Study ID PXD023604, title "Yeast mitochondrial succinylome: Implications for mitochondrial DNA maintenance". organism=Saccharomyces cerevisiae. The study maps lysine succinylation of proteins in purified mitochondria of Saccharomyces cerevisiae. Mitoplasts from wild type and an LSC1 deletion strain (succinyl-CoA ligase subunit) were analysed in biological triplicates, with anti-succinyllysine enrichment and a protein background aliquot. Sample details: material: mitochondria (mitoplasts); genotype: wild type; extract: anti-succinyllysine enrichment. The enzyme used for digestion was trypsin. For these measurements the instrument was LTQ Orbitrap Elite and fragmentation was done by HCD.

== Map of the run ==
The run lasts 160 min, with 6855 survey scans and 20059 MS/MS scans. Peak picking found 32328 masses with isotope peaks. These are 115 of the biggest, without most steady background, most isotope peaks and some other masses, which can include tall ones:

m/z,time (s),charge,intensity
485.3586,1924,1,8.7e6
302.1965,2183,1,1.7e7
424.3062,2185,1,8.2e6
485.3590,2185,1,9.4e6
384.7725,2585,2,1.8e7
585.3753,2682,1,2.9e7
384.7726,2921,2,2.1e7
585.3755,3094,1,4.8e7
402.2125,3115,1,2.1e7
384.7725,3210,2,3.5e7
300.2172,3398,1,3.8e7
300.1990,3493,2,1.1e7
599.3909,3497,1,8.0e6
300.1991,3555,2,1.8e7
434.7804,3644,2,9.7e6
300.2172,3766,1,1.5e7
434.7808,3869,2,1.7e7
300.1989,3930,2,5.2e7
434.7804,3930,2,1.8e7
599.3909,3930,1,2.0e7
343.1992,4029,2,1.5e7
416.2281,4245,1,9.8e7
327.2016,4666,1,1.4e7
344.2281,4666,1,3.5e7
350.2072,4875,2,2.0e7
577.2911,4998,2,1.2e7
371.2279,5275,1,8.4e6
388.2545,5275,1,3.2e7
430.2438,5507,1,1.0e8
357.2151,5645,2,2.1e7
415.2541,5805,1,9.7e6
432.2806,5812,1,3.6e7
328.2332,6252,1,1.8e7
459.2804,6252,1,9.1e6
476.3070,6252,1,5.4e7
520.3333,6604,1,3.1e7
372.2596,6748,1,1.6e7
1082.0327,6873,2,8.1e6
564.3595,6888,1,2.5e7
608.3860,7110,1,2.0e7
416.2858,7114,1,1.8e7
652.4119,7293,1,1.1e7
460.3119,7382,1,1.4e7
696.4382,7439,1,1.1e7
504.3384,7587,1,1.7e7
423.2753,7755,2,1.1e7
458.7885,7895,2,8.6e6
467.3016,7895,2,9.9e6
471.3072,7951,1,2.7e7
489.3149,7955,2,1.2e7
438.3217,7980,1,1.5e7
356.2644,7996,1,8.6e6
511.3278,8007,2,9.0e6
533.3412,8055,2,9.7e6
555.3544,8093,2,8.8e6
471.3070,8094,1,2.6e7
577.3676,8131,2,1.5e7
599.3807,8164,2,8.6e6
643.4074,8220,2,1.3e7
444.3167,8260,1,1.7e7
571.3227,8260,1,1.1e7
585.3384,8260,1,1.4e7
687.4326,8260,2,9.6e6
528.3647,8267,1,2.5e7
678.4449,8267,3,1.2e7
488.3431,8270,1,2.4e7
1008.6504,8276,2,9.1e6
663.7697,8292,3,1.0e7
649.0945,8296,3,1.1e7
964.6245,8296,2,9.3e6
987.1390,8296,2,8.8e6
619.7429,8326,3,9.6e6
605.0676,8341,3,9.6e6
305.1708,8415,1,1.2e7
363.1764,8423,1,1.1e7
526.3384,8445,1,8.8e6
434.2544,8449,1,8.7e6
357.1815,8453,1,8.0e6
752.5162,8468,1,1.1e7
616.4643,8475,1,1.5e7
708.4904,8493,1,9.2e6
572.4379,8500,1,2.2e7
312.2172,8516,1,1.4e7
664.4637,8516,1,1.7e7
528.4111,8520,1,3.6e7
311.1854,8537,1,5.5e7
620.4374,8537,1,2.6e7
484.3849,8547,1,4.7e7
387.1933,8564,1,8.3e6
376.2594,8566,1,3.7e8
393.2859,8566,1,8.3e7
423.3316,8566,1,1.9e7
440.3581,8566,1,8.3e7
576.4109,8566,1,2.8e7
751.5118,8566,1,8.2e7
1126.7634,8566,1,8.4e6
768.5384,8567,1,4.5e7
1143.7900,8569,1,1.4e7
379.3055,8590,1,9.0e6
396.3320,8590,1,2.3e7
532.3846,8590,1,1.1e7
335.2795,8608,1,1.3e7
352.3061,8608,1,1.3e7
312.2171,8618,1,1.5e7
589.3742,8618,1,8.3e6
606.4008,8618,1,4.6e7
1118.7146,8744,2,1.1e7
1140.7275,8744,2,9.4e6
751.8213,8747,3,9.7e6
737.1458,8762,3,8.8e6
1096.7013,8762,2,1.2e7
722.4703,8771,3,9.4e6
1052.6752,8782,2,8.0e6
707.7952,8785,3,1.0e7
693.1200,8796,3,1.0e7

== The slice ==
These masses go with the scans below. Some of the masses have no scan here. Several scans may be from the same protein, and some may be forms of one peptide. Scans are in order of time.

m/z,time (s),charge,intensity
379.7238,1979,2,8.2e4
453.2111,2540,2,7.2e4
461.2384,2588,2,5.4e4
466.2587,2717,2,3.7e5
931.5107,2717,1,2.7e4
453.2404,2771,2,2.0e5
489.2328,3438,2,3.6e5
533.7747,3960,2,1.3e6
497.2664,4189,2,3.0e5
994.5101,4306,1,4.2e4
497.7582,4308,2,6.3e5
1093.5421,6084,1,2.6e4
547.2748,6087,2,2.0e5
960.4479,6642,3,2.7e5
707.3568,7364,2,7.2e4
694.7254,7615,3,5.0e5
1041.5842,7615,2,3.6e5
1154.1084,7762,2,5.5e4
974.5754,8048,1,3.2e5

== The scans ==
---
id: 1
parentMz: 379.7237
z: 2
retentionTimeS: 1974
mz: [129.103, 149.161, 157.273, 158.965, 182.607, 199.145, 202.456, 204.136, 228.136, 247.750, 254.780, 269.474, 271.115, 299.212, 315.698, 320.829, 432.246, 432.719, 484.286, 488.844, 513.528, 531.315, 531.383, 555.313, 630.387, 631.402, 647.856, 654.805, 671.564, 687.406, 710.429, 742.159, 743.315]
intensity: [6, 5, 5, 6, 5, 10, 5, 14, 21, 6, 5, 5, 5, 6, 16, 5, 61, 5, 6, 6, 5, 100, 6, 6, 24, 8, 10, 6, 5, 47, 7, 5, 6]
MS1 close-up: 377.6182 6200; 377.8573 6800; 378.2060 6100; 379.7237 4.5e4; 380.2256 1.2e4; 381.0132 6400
Assignment: AGVVK(+100.02)GK
Confidence: 0.99
Source protein: Elongation factor 1-alpha (TEF1, P02994)
Marked peaks:
531.315,y4
432.246,y3
687.406,y6
630.387,y5
228.136,b3
315.698,y5++
204.136,y2
199.145,internal-VV
129.103,y1-H2O
555.313,b5

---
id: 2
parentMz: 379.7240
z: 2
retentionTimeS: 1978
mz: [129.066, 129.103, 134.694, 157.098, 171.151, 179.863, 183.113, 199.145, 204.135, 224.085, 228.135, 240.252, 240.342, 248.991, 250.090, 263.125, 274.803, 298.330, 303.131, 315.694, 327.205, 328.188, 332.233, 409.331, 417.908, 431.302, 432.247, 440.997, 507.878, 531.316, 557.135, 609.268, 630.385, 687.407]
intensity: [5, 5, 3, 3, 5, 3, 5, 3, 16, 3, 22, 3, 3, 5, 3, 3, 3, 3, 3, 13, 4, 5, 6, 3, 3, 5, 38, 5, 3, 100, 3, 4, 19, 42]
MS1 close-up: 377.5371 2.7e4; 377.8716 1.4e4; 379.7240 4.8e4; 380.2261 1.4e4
The same precursor as scan 1 and at about the same time. Shared peaks include that scan's b3, y2, y3, y4, y5, y5++ and y6.
Assignment: AGVVK(+100.02)GK
Confidence: 0.99
Source protein: Elongation factor 1-alpha (TEF1, P02994)
Marked peaks:
531.316,y4
687.407,y6
432.247,y3
228.135,b3
630.385,y5
204.135,y2
315.694,y5++
129.066,b2
129.103,y1-H2O
328.188,internal-VK(+100.02)
171.151,internal-VV-CO
327.205,b4
157.098,internal-GV
199.145,internal-VV

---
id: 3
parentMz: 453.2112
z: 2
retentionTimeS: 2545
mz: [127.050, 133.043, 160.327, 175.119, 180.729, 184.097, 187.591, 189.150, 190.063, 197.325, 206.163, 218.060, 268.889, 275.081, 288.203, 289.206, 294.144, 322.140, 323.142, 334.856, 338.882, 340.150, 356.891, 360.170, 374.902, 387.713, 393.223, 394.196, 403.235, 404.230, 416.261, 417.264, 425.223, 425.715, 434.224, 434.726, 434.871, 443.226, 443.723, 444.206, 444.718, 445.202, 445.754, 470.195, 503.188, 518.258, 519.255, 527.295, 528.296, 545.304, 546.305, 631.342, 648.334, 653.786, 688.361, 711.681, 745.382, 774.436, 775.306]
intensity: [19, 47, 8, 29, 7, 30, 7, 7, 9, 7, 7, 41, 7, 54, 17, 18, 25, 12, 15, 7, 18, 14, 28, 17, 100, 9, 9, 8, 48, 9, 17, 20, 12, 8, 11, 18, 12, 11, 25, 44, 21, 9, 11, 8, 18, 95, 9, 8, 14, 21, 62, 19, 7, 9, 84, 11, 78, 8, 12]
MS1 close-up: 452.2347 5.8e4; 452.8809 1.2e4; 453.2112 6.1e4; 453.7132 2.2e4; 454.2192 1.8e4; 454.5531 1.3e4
Assignment: C(+57.02)GGIDK(+100.02)R
Confidence: 0.99
Source protein: Elongation factor 1-alpha (TEF1, P02994)
Marked peaks:
518.258,y3
688.361,y5
745.382,y6
275.081,b3
403.235,y2
133.043,a1
444.206,prec-H2O++
218.060,b2
175.119,y1
631.342,y4
503.188,b5
190.063,a2

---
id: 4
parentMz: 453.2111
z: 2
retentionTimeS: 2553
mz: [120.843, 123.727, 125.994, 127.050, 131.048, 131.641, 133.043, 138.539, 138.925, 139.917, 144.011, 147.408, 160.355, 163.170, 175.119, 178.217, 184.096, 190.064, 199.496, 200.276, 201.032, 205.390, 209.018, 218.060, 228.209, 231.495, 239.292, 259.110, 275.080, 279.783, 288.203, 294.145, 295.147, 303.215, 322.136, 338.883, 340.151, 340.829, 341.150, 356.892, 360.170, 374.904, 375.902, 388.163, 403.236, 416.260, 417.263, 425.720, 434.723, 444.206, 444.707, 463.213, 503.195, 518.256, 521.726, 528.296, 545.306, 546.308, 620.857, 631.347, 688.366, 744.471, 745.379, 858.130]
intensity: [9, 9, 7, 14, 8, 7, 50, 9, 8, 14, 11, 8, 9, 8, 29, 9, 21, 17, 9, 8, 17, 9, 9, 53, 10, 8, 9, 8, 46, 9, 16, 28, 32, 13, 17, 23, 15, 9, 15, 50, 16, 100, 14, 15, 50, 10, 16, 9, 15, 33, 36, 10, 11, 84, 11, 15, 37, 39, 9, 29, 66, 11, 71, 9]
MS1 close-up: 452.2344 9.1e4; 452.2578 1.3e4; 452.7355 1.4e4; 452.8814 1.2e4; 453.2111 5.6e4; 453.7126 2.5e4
Same precursor as scan 3 and at about the same time. The peaks in common include that scan's b3, b5, y1, y2, y3, y4, y5 and y6.
Assignment: C(+57.02)GGIDK(+100.02)R
Confidence: 0.99
Source protein: Elongation factor 1-alpha (TEF1, P02994)
Marked peaks:
518.256,y3
745.379,y6
688.366,y5
218.060,b2
403.236,y2
133.043,a1
275.080,b3
444.707,prec-H2O++ M+1
444.206,prec-H2O++
631.347,y4
175.119,y1
190.064,a2
360.170,a4
388.163,b4
503.195,b5

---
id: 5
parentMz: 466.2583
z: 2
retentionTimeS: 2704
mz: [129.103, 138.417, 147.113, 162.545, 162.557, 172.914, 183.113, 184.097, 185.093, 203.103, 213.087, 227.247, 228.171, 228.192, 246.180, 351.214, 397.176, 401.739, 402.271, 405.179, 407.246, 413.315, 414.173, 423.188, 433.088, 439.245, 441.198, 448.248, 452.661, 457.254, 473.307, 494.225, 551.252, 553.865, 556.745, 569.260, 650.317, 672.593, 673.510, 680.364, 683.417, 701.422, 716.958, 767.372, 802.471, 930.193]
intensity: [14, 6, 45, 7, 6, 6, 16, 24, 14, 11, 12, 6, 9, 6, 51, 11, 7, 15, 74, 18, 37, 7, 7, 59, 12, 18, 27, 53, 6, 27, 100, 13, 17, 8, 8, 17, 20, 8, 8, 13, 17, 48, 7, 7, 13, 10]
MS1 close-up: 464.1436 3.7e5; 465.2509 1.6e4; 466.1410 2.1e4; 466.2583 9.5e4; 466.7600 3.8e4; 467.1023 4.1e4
Assignment: ETK(+100.02)AGVVK
Confidence: 0.99
Source protein: Elongation factor 1-alpha (TEF1, P02994)
Marked peaks:
473.307,y5
402.271,y4
246.180,y2
701.422,y6
147.113,y1
441.198,b3-H2O
457.254,prec-H2O++
569.260,b5-H2O
401.739,y7++
129.103,y1-H2O
802.471,y7
213.087,b2-H2O
351.214,y6++
203.103,a2
228.171,y2-H2O

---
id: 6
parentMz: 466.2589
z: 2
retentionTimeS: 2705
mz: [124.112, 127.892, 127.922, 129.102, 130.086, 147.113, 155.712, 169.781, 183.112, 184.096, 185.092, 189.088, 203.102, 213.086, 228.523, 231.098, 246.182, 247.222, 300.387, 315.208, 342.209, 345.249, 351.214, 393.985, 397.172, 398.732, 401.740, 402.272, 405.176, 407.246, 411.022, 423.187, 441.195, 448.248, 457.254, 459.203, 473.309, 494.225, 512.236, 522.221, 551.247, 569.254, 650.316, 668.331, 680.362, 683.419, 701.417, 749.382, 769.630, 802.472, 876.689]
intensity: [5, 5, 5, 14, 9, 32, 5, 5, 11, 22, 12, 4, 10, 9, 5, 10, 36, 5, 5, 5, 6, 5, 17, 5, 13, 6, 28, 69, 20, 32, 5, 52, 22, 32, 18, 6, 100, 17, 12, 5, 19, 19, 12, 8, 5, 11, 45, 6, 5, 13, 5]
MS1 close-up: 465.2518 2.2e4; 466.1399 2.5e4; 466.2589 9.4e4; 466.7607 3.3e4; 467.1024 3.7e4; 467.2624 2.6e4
The same precursor as scan 5 and at about the same time. The peaks in common include scan 5's y1, y2, y4, y5, y6, y6++, y7 and y7++.
Assignment: ETK(+100.02)AGVVK
Confidence: 0.99
Source protein: Elongation factor 1-alpha (TEF1, P02994)
Marked peaks:
473.309,y5
402.272,y4
701.417,y6
246.182,y2
147.113,y1
401.740,y7++
441.195,b3-H2O
569.254,b5-H2O
457.254,prec-H2O++
351.214,y6++
129.102,y1-H2O
802.472,y7
512.236,b4-H2O
231.098,b2
203.102,a2
130.086,y1-NH3
213.086,b2-H2O
668.331,b6-H2O
345.249,y3

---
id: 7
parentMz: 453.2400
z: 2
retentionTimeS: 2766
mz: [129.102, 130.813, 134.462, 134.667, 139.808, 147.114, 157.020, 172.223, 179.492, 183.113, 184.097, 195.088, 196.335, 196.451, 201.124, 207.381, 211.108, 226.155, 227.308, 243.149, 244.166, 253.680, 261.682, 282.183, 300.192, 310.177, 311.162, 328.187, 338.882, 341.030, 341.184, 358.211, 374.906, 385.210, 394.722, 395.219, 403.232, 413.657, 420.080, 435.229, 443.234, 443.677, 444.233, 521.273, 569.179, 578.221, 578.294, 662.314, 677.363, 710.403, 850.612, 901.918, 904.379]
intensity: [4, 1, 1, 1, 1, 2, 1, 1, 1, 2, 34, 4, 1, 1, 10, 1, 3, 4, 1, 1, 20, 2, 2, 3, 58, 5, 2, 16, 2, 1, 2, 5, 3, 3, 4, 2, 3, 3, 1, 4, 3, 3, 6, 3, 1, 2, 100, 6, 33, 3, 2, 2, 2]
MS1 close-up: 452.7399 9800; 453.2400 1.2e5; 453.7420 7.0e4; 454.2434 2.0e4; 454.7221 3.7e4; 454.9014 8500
Assignment: K(+100.02)VGYNPK
Confidence: 0.99
Source protein: Elongation factor 1-alpha (TEF1, P02994)
Marked peaks:
578.294,y5
300.192,a2
677.363,y6
244.166,y2
328.187,b2
201.124,a1
444.233,prec-H2O++
662.314,b5
358.211,y3
310.177,b2-H2O
129.102,y1-H2O
226.155,y2-H2O
385.210,b3
521.273,y4
341.184,y3-NH3
147.114,y1
311.162,b2-NH3

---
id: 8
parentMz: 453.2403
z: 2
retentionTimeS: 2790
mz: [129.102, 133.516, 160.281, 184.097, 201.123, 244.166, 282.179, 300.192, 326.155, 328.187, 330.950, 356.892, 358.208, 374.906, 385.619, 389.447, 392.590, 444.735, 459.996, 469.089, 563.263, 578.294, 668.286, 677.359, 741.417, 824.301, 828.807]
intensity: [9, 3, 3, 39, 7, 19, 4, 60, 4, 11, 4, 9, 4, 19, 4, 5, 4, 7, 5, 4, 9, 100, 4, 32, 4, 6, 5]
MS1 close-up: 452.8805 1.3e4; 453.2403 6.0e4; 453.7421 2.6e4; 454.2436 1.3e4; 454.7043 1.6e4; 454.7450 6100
The same precursor as scan 7 and at about the same time. Shared peaks include scan 7's b2, y2, y3, y5 and y6.
Assignment: K(+100.02)VGYNPK
Confidence: 0.95
Source protein: Elongation factor 1-alpha (TEF1, P02994)
Marked peaks:
578.294,y5
300.192,a2
677.359,y6
244.166,y2
328.187,b2
129.102,y1-H2O
201.123,a1
358.208,y3

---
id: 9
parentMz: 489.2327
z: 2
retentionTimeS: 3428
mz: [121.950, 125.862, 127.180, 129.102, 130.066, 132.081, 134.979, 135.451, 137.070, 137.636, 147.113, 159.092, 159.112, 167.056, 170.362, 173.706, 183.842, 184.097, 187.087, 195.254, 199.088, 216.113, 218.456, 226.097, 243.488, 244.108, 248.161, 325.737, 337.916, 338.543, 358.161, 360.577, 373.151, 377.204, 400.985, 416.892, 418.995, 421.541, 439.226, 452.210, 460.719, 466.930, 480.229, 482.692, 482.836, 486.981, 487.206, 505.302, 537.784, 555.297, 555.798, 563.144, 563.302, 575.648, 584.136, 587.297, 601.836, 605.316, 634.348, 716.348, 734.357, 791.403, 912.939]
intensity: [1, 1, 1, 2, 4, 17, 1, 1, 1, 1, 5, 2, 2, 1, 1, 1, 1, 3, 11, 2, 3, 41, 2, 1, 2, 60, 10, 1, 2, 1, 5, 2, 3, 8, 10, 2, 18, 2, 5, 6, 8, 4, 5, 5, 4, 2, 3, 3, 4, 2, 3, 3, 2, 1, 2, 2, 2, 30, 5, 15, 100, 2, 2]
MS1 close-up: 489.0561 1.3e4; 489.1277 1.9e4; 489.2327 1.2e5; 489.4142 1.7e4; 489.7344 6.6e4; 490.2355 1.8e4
Assignment: GWEK(+100.02)ETK
Confidence: 0.99
Source protein: Elongation factor 1-alpha (TEF1, P02994)
Marked peaks:
734.357,y5
244.108,b2
216.113,a2
605.316,y4
716.348,y5-H2O
248.161,y2
460.719,y6++
377.204,y3
452.210,y6-NH3++
147.113,y1
358.161,internal-EK(+100.02)
480.229,prec-H2O++
487.206,internal-EK(+100.02)E
373.151,b3
129.102,y1-H2O
159.092,Imm-W
226.097,b2-H2O

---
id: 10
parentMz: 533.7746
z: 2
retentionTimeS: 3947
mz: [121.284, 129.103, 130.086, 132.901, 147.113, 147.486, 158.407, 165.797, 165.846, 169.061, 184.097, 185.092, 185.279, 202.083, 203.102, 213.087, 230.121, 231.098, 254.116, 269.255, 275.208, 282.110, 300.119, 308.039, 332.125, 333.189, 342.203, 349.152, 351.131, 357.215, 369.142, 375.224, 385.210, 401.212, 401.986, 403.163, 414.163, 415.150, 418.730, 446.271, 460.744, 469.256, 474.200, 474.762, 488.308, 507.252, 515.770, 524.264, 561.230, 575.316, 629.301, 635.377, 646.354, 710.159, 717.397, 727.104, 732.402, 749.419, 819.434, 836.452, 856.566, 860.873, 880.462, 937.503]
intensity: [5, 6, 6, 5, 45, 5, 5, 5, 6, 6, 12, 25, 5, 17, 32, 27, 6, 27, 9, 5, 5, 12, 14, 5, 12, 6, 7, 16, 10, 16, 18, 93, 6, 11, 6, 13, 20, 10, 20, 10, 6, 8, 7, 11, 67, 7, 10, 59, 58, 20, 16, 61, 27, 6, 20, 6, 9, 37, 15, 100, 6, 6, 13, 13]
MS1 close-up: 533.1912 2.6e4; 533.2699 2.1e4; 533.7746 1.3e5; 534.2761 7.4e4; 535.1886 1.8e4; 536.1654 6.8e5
Assignment: ETSNFIK(+100.02)K
Confidence: 0.99
Source protein: Elongation factor 1-alpha (TEF1, P02994)
Marked peaks:
836.452,y6
375.224,y2
488.308,y3
635.377,y4
561.230,b5-H2O
147.113,y1
749.419,y5
203.102,a2
213.087,b2-H2O
231.098,b2
418.730,y6++
414.163,b4-H2O
202.083,internal-SN
357.215,y2-H2O
349.152,internal-SNF
819.434,y6-NH3
300.119,b3-H2O
937.503,y7
415.150,b4-NH3
469.256,y7++
342.203,internal-IK(+100.02)
460.744,y7-NH3++
129.103,y1-H2O
130.086,y1-NH3

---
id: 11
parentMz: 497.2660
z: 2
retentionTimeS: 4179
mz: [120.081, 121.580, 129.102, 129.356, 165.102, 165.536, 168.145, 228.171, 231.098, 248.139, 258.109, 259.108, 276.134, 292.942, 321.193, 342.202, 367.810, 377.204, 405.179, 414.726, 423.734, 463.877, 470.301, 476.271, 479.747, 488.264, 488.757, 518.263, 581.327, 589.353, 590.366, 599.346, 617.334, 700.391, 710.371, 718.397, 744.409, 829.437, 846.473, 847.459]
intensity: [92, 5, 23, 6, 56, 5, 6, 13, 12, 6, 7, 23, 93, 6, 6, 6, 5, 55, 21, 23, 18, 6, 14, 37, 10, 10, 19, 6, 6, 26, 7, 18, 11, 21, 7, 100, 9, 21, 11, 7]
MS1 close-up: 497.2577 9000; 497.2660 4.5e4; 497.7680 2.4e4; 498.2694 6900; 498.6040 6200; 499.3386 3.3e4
Assignment: FQEIVKET
Confidence: 0.99
Source protein: Elongation factor 1-alpha (TEF1, P02994)
Marked peaks:
718.397,y6
276.134,b2
120.081,Imm-F
377.204,y3
476.271,y4
589.353,y5
414.726,y7-H2O++
259.108,b2-NH3
405.179,b3
829.437,y7-NH3
700.391,y6-H2O
488.757,prec-NH3++
423.734,y7++
470.301,internal-EIVK
228.171,internal-VK
231.098,y2-H2O
846.473,y7
617.334,b5
488.264,prec-H2O++
258.109,internal-QE
518.263,b4
342.202,internal-EIV
248.139,a2

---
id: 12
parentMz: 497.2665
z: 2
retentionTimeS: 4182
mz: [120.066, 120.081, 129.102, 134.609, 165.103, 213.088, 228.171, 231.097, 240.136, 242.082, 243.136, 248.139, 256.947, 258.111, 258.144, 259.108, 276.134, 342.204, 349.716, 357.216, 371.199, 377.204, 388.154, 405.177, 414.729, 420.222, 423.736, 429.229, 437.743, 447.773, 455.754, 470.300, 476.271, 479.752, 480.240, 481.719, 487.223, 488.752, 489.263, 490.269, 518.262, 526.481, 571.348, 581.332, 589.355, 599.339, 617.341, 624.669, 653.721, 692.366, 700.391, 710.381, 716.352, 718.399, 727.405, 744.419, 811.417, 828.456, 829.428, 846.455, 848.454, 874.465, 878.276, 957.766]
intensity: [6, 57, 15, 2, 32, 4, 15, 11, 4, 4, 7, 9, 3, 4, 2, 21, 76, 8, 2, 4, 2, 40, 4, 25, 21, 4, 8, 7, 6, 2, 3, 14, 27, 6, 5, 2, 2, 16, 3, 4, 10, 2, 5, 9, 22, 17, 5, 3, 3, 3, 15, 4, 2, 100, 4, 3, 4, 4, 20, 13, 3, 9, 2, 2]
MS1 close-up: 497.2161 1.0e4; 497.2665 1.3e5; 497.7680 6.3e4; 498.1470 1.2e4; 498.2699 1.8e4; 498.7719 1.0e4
The same precursor as scan 11 and at about the same time. Shared peaks include that scan's b4, b5, y3, y4, y5, y6, y7 and y7++.
Assignment: FQEIVKET
Confidence: 0.99
Source protein: Elongation factor 1-alpha (TEF1, P02994)
Marked peaks:
718.399,y6
276.134,b2
120.081,Imm-F
377.204,y3
476.271,y4
405.177,b3
589.355,y5
259.108,b2-NH3
414.729,y7-H2O++
829.428,y7-NH3
488.752,prec-NH3++
228.171,internal-VK
700.391,y6-H2O
470.300,internal-EIVK
846.455,y7
231.097,y2-H2O
518.262,b4
248.139,a2
874.465,b7
342.204,internal-EIV
423.736,y7++
429.229,b7-NH3++
243.136,internal-EI
120.066,y1
437.743,b7++
571.348,y5-H2O
617.341,b5
240.136,internal-KE-H2O
258.111,internal-QE
388.154,b3-NH3
828.456,y7-H2O
357.216,internal-VKE
727.405,b6-H2O
490.269,a4
258.144,internal-KE

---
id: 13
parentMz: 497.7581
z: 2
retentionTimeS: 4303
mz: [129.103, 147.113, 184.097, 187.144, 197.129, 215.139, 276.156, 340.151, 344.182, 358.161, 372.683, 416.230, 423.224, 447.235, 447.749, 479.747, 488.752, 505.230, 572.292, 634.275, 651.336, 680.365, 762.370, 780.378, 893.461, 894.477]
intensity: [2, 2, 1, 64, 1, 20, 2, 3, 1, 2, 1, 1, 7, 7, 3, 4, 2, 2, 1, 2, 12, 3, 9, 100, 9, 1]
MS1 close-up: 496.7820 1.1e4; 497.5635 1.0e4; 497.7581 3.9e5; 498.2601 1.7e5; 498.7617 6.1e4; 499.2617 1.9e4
Assignment: TIEK(+100.02)FEK
Confidence: 0.99
Source protein: Elongation factor 1-alpha (TEF1, P02994)
Marked peaks:
780.378,y5
187.144,a2
215.139,b2
651.336,y4
893.461,y6
762.370,y5-H2O
447.235,y6++
423.224,y3
340.151,internal-EK(+100.02)-H2O
147.113,y1
505.230,internal-EK(+100.02)F
276.156,y2
634.275,internal-EK(+100.02)FE
488.752,prec-H2O++
358.161,internal-EK(+100.02)
129.103,y1-H2O
197.129,b2-H2O
344.182,b3
572.292,b4

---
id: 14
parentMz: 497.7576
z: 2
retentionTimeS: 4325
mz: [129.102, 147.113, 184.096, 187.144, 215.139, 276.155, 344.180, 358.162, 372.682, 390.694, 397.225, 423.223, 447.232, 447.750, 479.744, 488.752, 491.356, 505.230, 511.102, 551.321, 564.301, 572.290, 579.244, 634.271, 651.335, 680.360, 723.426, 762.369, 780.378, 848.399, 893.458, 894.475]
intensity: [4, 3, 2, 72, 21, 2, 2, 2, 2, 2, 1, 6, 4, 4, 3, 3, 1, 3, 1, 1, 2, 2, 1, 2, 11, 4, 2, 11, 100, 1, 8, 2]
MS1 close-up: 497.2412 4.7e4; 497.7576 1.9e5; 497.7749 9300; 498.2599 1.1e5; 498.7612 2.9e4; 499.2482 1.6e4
The same precursor as scan 13 and at about the same time. The peaks in common include scan 13's b4, y1, y2, y3, y4, y5, y6 and y6++.
Assignment: TIEK(+100.02)FEK
Confidence: 0.99
Source protein: Elongation factor 1-alpha (TEF1, P02994)
Marked peaks:
780.378,y5
187.144,a2
215.139,b2
762.369,y5-H2O
651.335,y4
893.458,y6
423.223,y3
447.232,y6++
129.102,y1-H2O
488.752,prec-H2O++
505.230,internal-EK(+100.02)F
147.113,y1
276.155,y2
390.694,y5++
572.290,b4
634.271,internal-EK(+100.02)FE
344.180,b3
358.162,internal-EK(+100.02)
848.399,b6

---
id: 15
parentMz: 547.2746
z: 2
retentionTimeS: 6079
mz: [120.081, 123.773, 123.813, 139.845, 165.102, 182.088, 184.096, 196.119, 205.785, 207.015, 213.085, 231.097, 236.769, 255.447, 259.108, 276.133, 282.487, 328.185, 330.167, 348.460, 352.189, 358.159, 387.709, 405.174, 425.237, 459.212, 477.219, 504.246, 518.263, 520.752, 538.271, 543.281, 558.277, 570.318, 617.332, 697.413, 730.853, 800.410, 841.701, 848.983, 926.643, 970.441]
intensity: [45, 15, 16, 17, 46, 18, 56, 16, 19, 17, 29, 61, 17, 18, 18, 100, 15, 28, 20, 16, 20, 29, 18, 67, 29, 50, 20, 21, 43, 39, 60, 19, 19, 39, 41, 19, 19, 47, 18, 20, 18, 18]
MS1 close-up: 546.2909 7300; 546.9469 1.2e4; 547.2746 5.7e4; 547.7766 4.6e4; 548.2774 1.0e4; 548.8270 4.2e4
Relative to scan 12, this peptide measures about 100.02 Da heavier. Recurring here: scan 12's b2, b3, b4 and b5. Moved by the same mass: scan 12's y3 to 477.219.
Assignment: FQEIVK(+100.02)ET
Confidence: 0.90
Source protein: Elongation factor 1-alpha (TEF1, P02994)
Marked peaks:
276.133,b2
405.174,b3
231.097,y2-H2O
538.271,prec-H2O++
459.212,y3-H2O
800.410,y6-H2O
120.081,Imm-F
518.263,b4
617.332,b5
570.318,internal-EIVK(+100.02)
358.159,internal-K(+100.02)E
328.185,internal-VK(+100.02)
330.167,internal-K(+100.02)E-CO
477.219,y3
558.277,y4-H2O
259.108,b2-NH3

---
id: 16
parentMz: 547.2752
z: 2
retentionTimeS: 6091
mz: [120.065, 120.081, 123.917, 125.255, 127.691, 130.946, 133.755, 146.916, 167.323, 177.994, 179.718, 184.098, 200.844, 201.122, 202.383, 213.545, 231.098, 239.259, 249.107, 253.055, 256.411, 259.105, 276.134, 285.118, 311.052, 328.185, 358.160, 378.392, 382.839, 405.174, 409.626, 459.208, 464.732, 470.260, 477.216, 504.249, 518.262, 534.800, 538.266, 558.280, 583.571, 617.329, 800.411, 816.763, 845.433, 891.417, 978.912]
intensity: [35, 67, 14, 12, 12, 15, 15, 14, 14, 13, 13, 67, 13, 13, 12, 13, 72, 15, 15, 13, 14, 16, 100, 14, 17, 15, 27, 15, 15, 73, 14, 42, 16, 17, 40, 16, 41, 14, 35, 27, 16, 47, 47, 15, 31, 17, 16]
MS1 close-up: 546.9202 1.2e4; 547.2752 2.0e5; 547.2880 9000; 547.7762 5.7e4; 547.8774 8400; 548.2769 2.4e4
The same precursor as scan 15 and at about the same time. Shared peaks include scan 15's b2, b3, b4, b5 and y3.
Assignment: FQEIVK(+100.02)ET
Confidence: 0.90
Source protein: Elongation factor 1-alpha (TEF1, P02994)
Marked peaks:
276.134,b2
405.174,b3
231.098,y2-H2O
120.081,Imm-F
617.329,b5
800.411,y6-H2O
459.208,y3-H2O
518.262,b4
477.216,y3
538.266,prec-H2O++
120.065,y1
845.433,b6
358.160,internal-K(+100.02)E
558.280,y4-H2O
470.260,internal-QEIV
464.732,y7-H2O++
259.105,b2-NH3
328.185,internal-VK(+100.02)
249.107,y2

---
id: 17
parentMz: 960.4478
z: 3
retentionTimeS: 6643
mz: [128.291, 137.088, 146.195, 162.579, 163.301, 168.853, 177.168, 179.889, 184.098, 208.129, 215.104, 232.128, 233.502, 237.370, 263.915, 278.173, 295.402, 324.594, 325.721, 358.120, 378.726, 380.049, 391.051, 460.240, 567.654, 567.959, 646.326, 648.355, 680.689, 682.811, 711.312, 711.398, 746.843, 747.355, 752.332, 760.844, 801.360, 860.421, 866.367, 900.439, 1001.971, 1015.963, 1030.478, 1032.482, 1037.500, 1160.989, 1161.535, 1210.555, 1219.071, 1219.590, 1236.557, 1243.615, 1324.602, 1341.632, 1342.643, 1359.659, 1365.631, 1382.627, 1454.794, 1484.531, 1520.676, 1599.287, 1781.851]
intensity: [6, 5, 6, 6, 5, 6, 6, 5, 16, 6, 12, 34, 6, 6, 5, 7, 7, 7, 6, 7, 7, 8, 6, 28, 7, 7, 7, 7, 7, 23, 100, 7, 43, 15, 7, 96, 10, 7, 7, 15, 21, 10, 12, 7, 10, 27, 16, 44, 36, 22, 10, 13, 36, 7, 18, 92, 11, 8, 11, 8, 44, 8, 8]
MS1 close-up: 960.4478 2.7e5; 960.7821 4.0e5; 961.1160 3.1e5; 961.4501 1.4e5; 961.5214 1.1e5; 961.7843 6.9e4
Assignment: SVEM(+15.99)HHEQLEQGVPGDNVGFNVK(+100.02)NV
Confidence: 0.40
Source protein: Elongation factor 1-alpha (TEF1, P02994), if the peptide is right
Marked peaks:
711.312,b12++
760.844,b13++
1359.659,y12
1520.676,b13
1210.555,b22++
1324.602,b23++
232.128,y2
460.240,y3
682.811,b11++
1342.643,y12-NH3
1030.478,b19++
215.104,y2-NH3
1341.632,y12-H2O
860.421,y7-NH3
752.332,b13-NH3++

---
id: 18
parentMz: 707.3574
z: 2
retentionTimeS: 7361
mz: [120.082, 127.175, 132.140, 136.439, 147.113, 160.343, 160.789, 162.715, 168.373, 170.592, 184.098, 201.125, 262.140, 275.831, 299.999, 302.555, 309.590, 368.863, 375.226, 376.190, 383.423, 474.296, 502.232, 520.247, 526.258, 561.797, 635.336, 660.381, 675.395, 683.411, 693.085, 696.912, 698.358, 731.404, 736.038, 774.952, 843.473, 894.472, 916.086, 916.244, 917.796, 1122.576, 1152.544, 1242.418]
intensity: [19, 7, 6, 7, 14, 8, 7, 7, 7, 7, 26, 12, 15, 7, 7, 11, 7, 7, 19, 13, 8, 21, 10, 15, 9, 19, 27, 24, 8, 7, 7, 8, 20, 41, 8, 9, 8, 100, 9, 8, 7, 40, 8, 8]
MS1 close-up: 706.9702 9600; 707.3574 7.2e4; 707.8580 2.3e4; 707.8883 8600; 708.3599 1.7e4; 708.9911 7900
Assignment: GSFK(+100.02)YAWVLDK
Confidence: 0.99
Source protein: Elongation factor 1-alpha (TEF1, P02994)
Marked peaks:
894.472,y7
731.404,y6
1122.576,y8
635.336,y9++
660.381,y5
474.296,y4
698.358,prec-H2O++
375.226,y3
561.797,y8++
120.082,Imm-F
262.140,y2
520.247,b4
147.113,y1
376.190,internal-FK(+100.02)
502.232,b4-H2O

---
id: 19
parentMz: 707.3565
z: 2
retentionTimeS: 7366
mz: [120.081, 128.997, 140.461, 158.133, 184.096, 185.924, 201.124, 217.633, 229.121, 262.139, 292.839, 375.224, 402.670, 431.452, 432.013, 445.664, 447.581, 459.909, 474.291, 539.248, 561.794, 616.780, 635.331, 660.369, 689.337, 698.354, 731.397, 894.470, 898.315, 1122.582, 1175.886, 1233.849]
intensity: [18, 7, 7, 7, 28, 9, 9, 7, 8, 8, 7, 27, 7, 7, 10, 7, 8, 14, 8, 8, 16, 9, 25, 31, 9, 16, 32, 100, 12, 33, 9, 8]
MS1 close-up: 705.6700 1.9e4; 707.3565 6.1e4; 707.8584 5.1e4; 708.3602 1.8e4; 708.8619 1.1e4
Same precursor as scan 18 and at about the same time. Recurring here: scan 18's y2, y3, y4, y5, y7, y8, y8++ and y9++.
Assignment: GSFK(+100.02)YAWVLDK
Confidence: 0.99
Source protein: Elongation factor 1-alpha (TEF1, P02994)
Marked peaks:
894.470,y7
1122.582,y8
660.369,y5
375.224,y3
635.331,y9++
120.081,Imm-F
561.794,y8++
698.354,prec-H2O++
539.248,internal-FK(+100.02)Y
262.139,y2
474.291,y4

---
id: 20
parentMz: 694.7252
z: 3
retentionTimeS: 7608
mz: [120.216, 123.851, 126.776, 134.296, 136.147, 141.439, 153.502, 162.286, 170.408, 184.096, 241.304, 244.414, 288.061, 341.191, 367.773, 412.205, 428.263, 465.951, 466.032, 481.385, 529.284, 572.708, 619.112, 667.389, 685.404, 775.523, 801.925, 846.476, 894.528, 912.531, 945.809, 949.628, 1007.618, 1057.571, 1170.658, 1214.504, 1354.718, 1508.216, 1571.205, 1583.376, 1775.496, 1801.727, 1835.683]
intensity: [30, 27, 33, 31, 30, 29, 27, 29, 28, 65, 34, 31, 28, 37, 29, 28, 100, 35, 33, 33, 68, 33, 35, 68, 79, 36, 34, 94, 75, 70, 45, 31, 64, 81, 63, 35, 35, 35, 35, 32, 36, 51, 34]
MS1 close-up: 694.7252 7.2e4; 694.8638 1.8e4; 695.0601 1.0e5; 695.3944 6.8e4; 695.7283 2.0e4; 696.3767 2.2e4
Assignment: LPLQDVYK(+100.02)IGGIGTVPVGR
Confidence: 0.60
Source protein: Elongation factor 1-alpha (TEF1, P02994), if the peptide is right
Marked peaks:
428.263,y4
1057.571,b8
685.404,y7
894.528,y10-H2O
912.531,y10
667.389,y7-H2O
529.284,b8++
1170.658,b9

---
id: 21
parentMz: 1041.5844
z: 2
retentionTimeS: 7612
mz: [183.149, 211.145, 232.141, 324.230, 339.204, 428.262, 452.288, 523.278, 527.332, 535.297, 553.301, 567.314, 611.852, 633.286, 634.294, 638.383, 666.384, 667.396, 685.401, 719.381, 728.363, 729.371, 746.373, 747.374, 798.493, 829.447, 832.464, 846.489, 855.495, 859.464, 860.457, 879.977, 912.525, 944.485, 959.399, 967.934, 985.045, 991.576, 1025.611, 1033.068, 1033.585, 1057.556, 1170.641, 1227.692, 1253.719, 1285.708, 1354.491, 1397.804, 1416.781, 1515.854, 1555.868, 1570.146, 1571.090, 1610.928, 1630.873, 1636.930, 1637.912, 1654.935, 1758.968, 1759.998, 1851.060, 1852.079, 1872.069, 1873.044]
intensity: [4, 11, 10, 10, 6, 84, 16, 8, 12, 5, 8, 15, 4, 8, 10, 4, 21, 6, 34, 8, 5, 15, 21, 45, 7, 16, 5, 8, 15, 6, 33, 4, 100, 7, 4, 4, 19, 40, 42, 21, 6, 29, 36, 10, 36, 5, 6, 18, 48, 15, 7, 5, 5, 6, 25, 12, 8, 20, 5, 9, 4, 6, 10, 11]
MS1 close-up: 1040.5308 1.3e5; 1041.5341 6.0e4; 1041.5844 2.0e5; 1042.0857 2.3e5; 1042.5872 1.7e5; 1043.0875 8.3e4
Assignment: LPLQDVYK(+100.02)IGGIGTVPVGR
Confidence: 0.99
Source protein: Elongation factor 1-alpha (TEF1, P02994)
Marked peaks:
912.525,y10
428.262,y4
1416.781,y13
1025.611,y11
1253.719,y12
1170.641,b9
685.401,y7
1057.556,b8
1630.873,y15
1033.068,prec-NH3++
666.384,b6
985.045,y18++
829.447,b7
452.288,b4
855.495,y9
567.314,b5
1515.854,y14
527.332,y5
211.145,b2
232.141,y2
324.230,b3
553.301,internal-PLQDV
719.381,b13-NH3++
798.493,y8
667.396,y7-H2O
339.204,internal-PLQ
879.977,y16++
183.149,a2

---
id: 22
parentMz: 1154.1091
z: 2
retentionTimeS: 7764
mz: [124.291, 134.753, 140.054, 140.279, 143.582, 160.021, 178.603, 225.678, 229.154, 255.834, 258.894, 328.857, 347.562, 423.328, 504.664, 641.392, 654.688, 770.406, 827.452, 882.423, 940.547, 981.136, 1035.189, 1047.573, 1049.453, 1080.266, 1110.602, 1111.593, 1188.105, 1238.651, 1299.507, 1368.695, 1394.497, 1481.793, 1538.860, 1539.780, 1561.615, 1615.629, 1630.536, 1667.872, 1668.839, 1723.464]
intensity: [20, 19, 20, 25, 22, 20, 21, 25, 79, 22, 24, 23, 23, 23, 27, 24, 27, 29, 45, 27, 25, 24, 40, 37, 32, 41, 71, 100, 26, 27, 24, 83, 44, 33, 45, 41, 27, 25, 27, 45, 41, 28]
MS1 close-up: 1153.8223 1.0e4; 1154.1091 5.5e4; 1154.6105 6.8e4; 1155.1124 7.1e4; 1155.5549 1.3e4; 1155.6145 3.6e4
Assignment: TLLEAIDAIEQPSRPTDK(+100.02)PL
Confidence: 0.40
Source protein: Elongation factor 1-alpha (TEF1, P02994), if the peptide is right
Marked peaks:
229.154,y2
1110.602,y9
827.452,b8
770.406,y6
1238.651,y10
940.547,b9
641.392,b6

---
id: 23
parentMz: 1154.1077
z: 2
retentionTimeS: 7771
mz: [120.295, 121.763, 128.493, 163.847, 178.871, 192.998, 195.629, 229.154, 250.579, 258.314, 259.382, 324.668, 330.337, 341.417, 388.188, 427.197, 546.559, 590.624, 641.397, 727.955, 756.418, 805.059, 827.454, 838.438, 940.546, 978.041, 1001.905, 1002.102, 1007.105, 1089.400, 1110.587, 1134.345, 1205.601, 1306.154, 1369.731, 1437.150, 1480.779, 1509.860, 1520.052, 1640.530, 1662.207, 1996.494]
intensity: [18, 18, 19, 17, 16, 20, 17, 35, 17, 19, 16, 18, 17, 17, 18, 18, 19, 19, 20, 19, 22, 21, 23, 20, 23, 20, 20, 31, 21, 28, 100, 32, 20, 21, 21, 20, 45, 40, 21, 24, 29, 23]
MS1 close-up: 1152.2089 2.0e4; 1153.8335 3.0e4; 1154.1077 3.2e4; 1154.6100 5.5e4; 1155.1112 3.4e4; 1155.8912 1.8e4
Assignment: TLLEAIDAIEQPSRPTDK(+100.02)PL
Confidence: 0.40
Source protein: Elongation factor 1-alpha (TEF1, P02994), if the peptide is right
Marked peaks:
1110.587,y9
1480.779,y12
229.154,y2
827.454,b8
940.546,b9
756.418,b7
641.397,b6

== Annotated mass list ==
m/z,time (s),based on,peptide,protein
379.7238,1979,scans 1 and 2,AGVVK(+100.02)GK,TEF1
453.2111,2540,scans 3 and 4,C(+57.02)GGIDK(+100.02)R,TEF1
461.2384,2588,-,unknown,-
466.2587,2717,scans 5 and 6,ETK(+100.02)AGVVK,TEF1
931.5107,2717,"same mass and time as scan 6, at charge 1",ETK(+100.02)AGVVK,TEF1
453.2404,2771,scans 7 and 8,K(+100.02)VGYNPK,TEF1
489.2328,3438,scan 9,GWEK(+100.02)ETK,TEF1
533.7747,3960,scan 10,ETSNFIK(+100.02)K,TEF1
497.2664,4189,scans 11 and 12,FQEIVKET,TEF1
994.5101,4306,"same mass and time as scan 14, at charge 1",TIEK(+100.02)FEK,TEF1
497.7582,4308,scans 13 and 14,TIEK(+100.02)FEK,TEF1
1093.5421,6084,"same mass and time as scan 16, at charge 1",FQEIVK(+100.02)ET,TEF1
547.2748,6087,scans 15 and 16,FQEIVK(+100.02)ET,TEF1
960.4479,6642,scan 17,SVEM(+15.99)HHEQLEQGVPGDNVGFNVK(+100.02)NV (only a guess),"TEF1, if the peptide is right"
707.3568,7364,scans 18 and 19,GSFK(+100.02)YAWVLDK,TEF1
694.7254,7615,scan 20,LPLQDVYK(+100.02)IGGIGTVPVGR (uncertain),"TEF1, if the peptide is right"
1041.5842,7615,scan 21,LPLQDVYK(+100.02)IGGIGTVPVGR,TEF1
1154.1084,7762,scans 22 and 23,TLLEAIDAIEQPSRPTDK(+100.02)PL (only a guess),"TEF1, if the peptide is right"
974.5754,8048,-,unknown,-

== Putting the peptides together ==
- Scans 1, 2, 3, 4, 5, 6, 7, 8, 9, 10, 11, 12, 13, 14, 15, 16, 18, 19 and 21: 10 peptides of Elongation factor 1-alpha (TEF1, P02994). These scans cover residues 31-44, 52-62, 165-184, 211-224 and 246-264 of its 458 residues. Scans 17, 20, 22 and 23 may belong here too.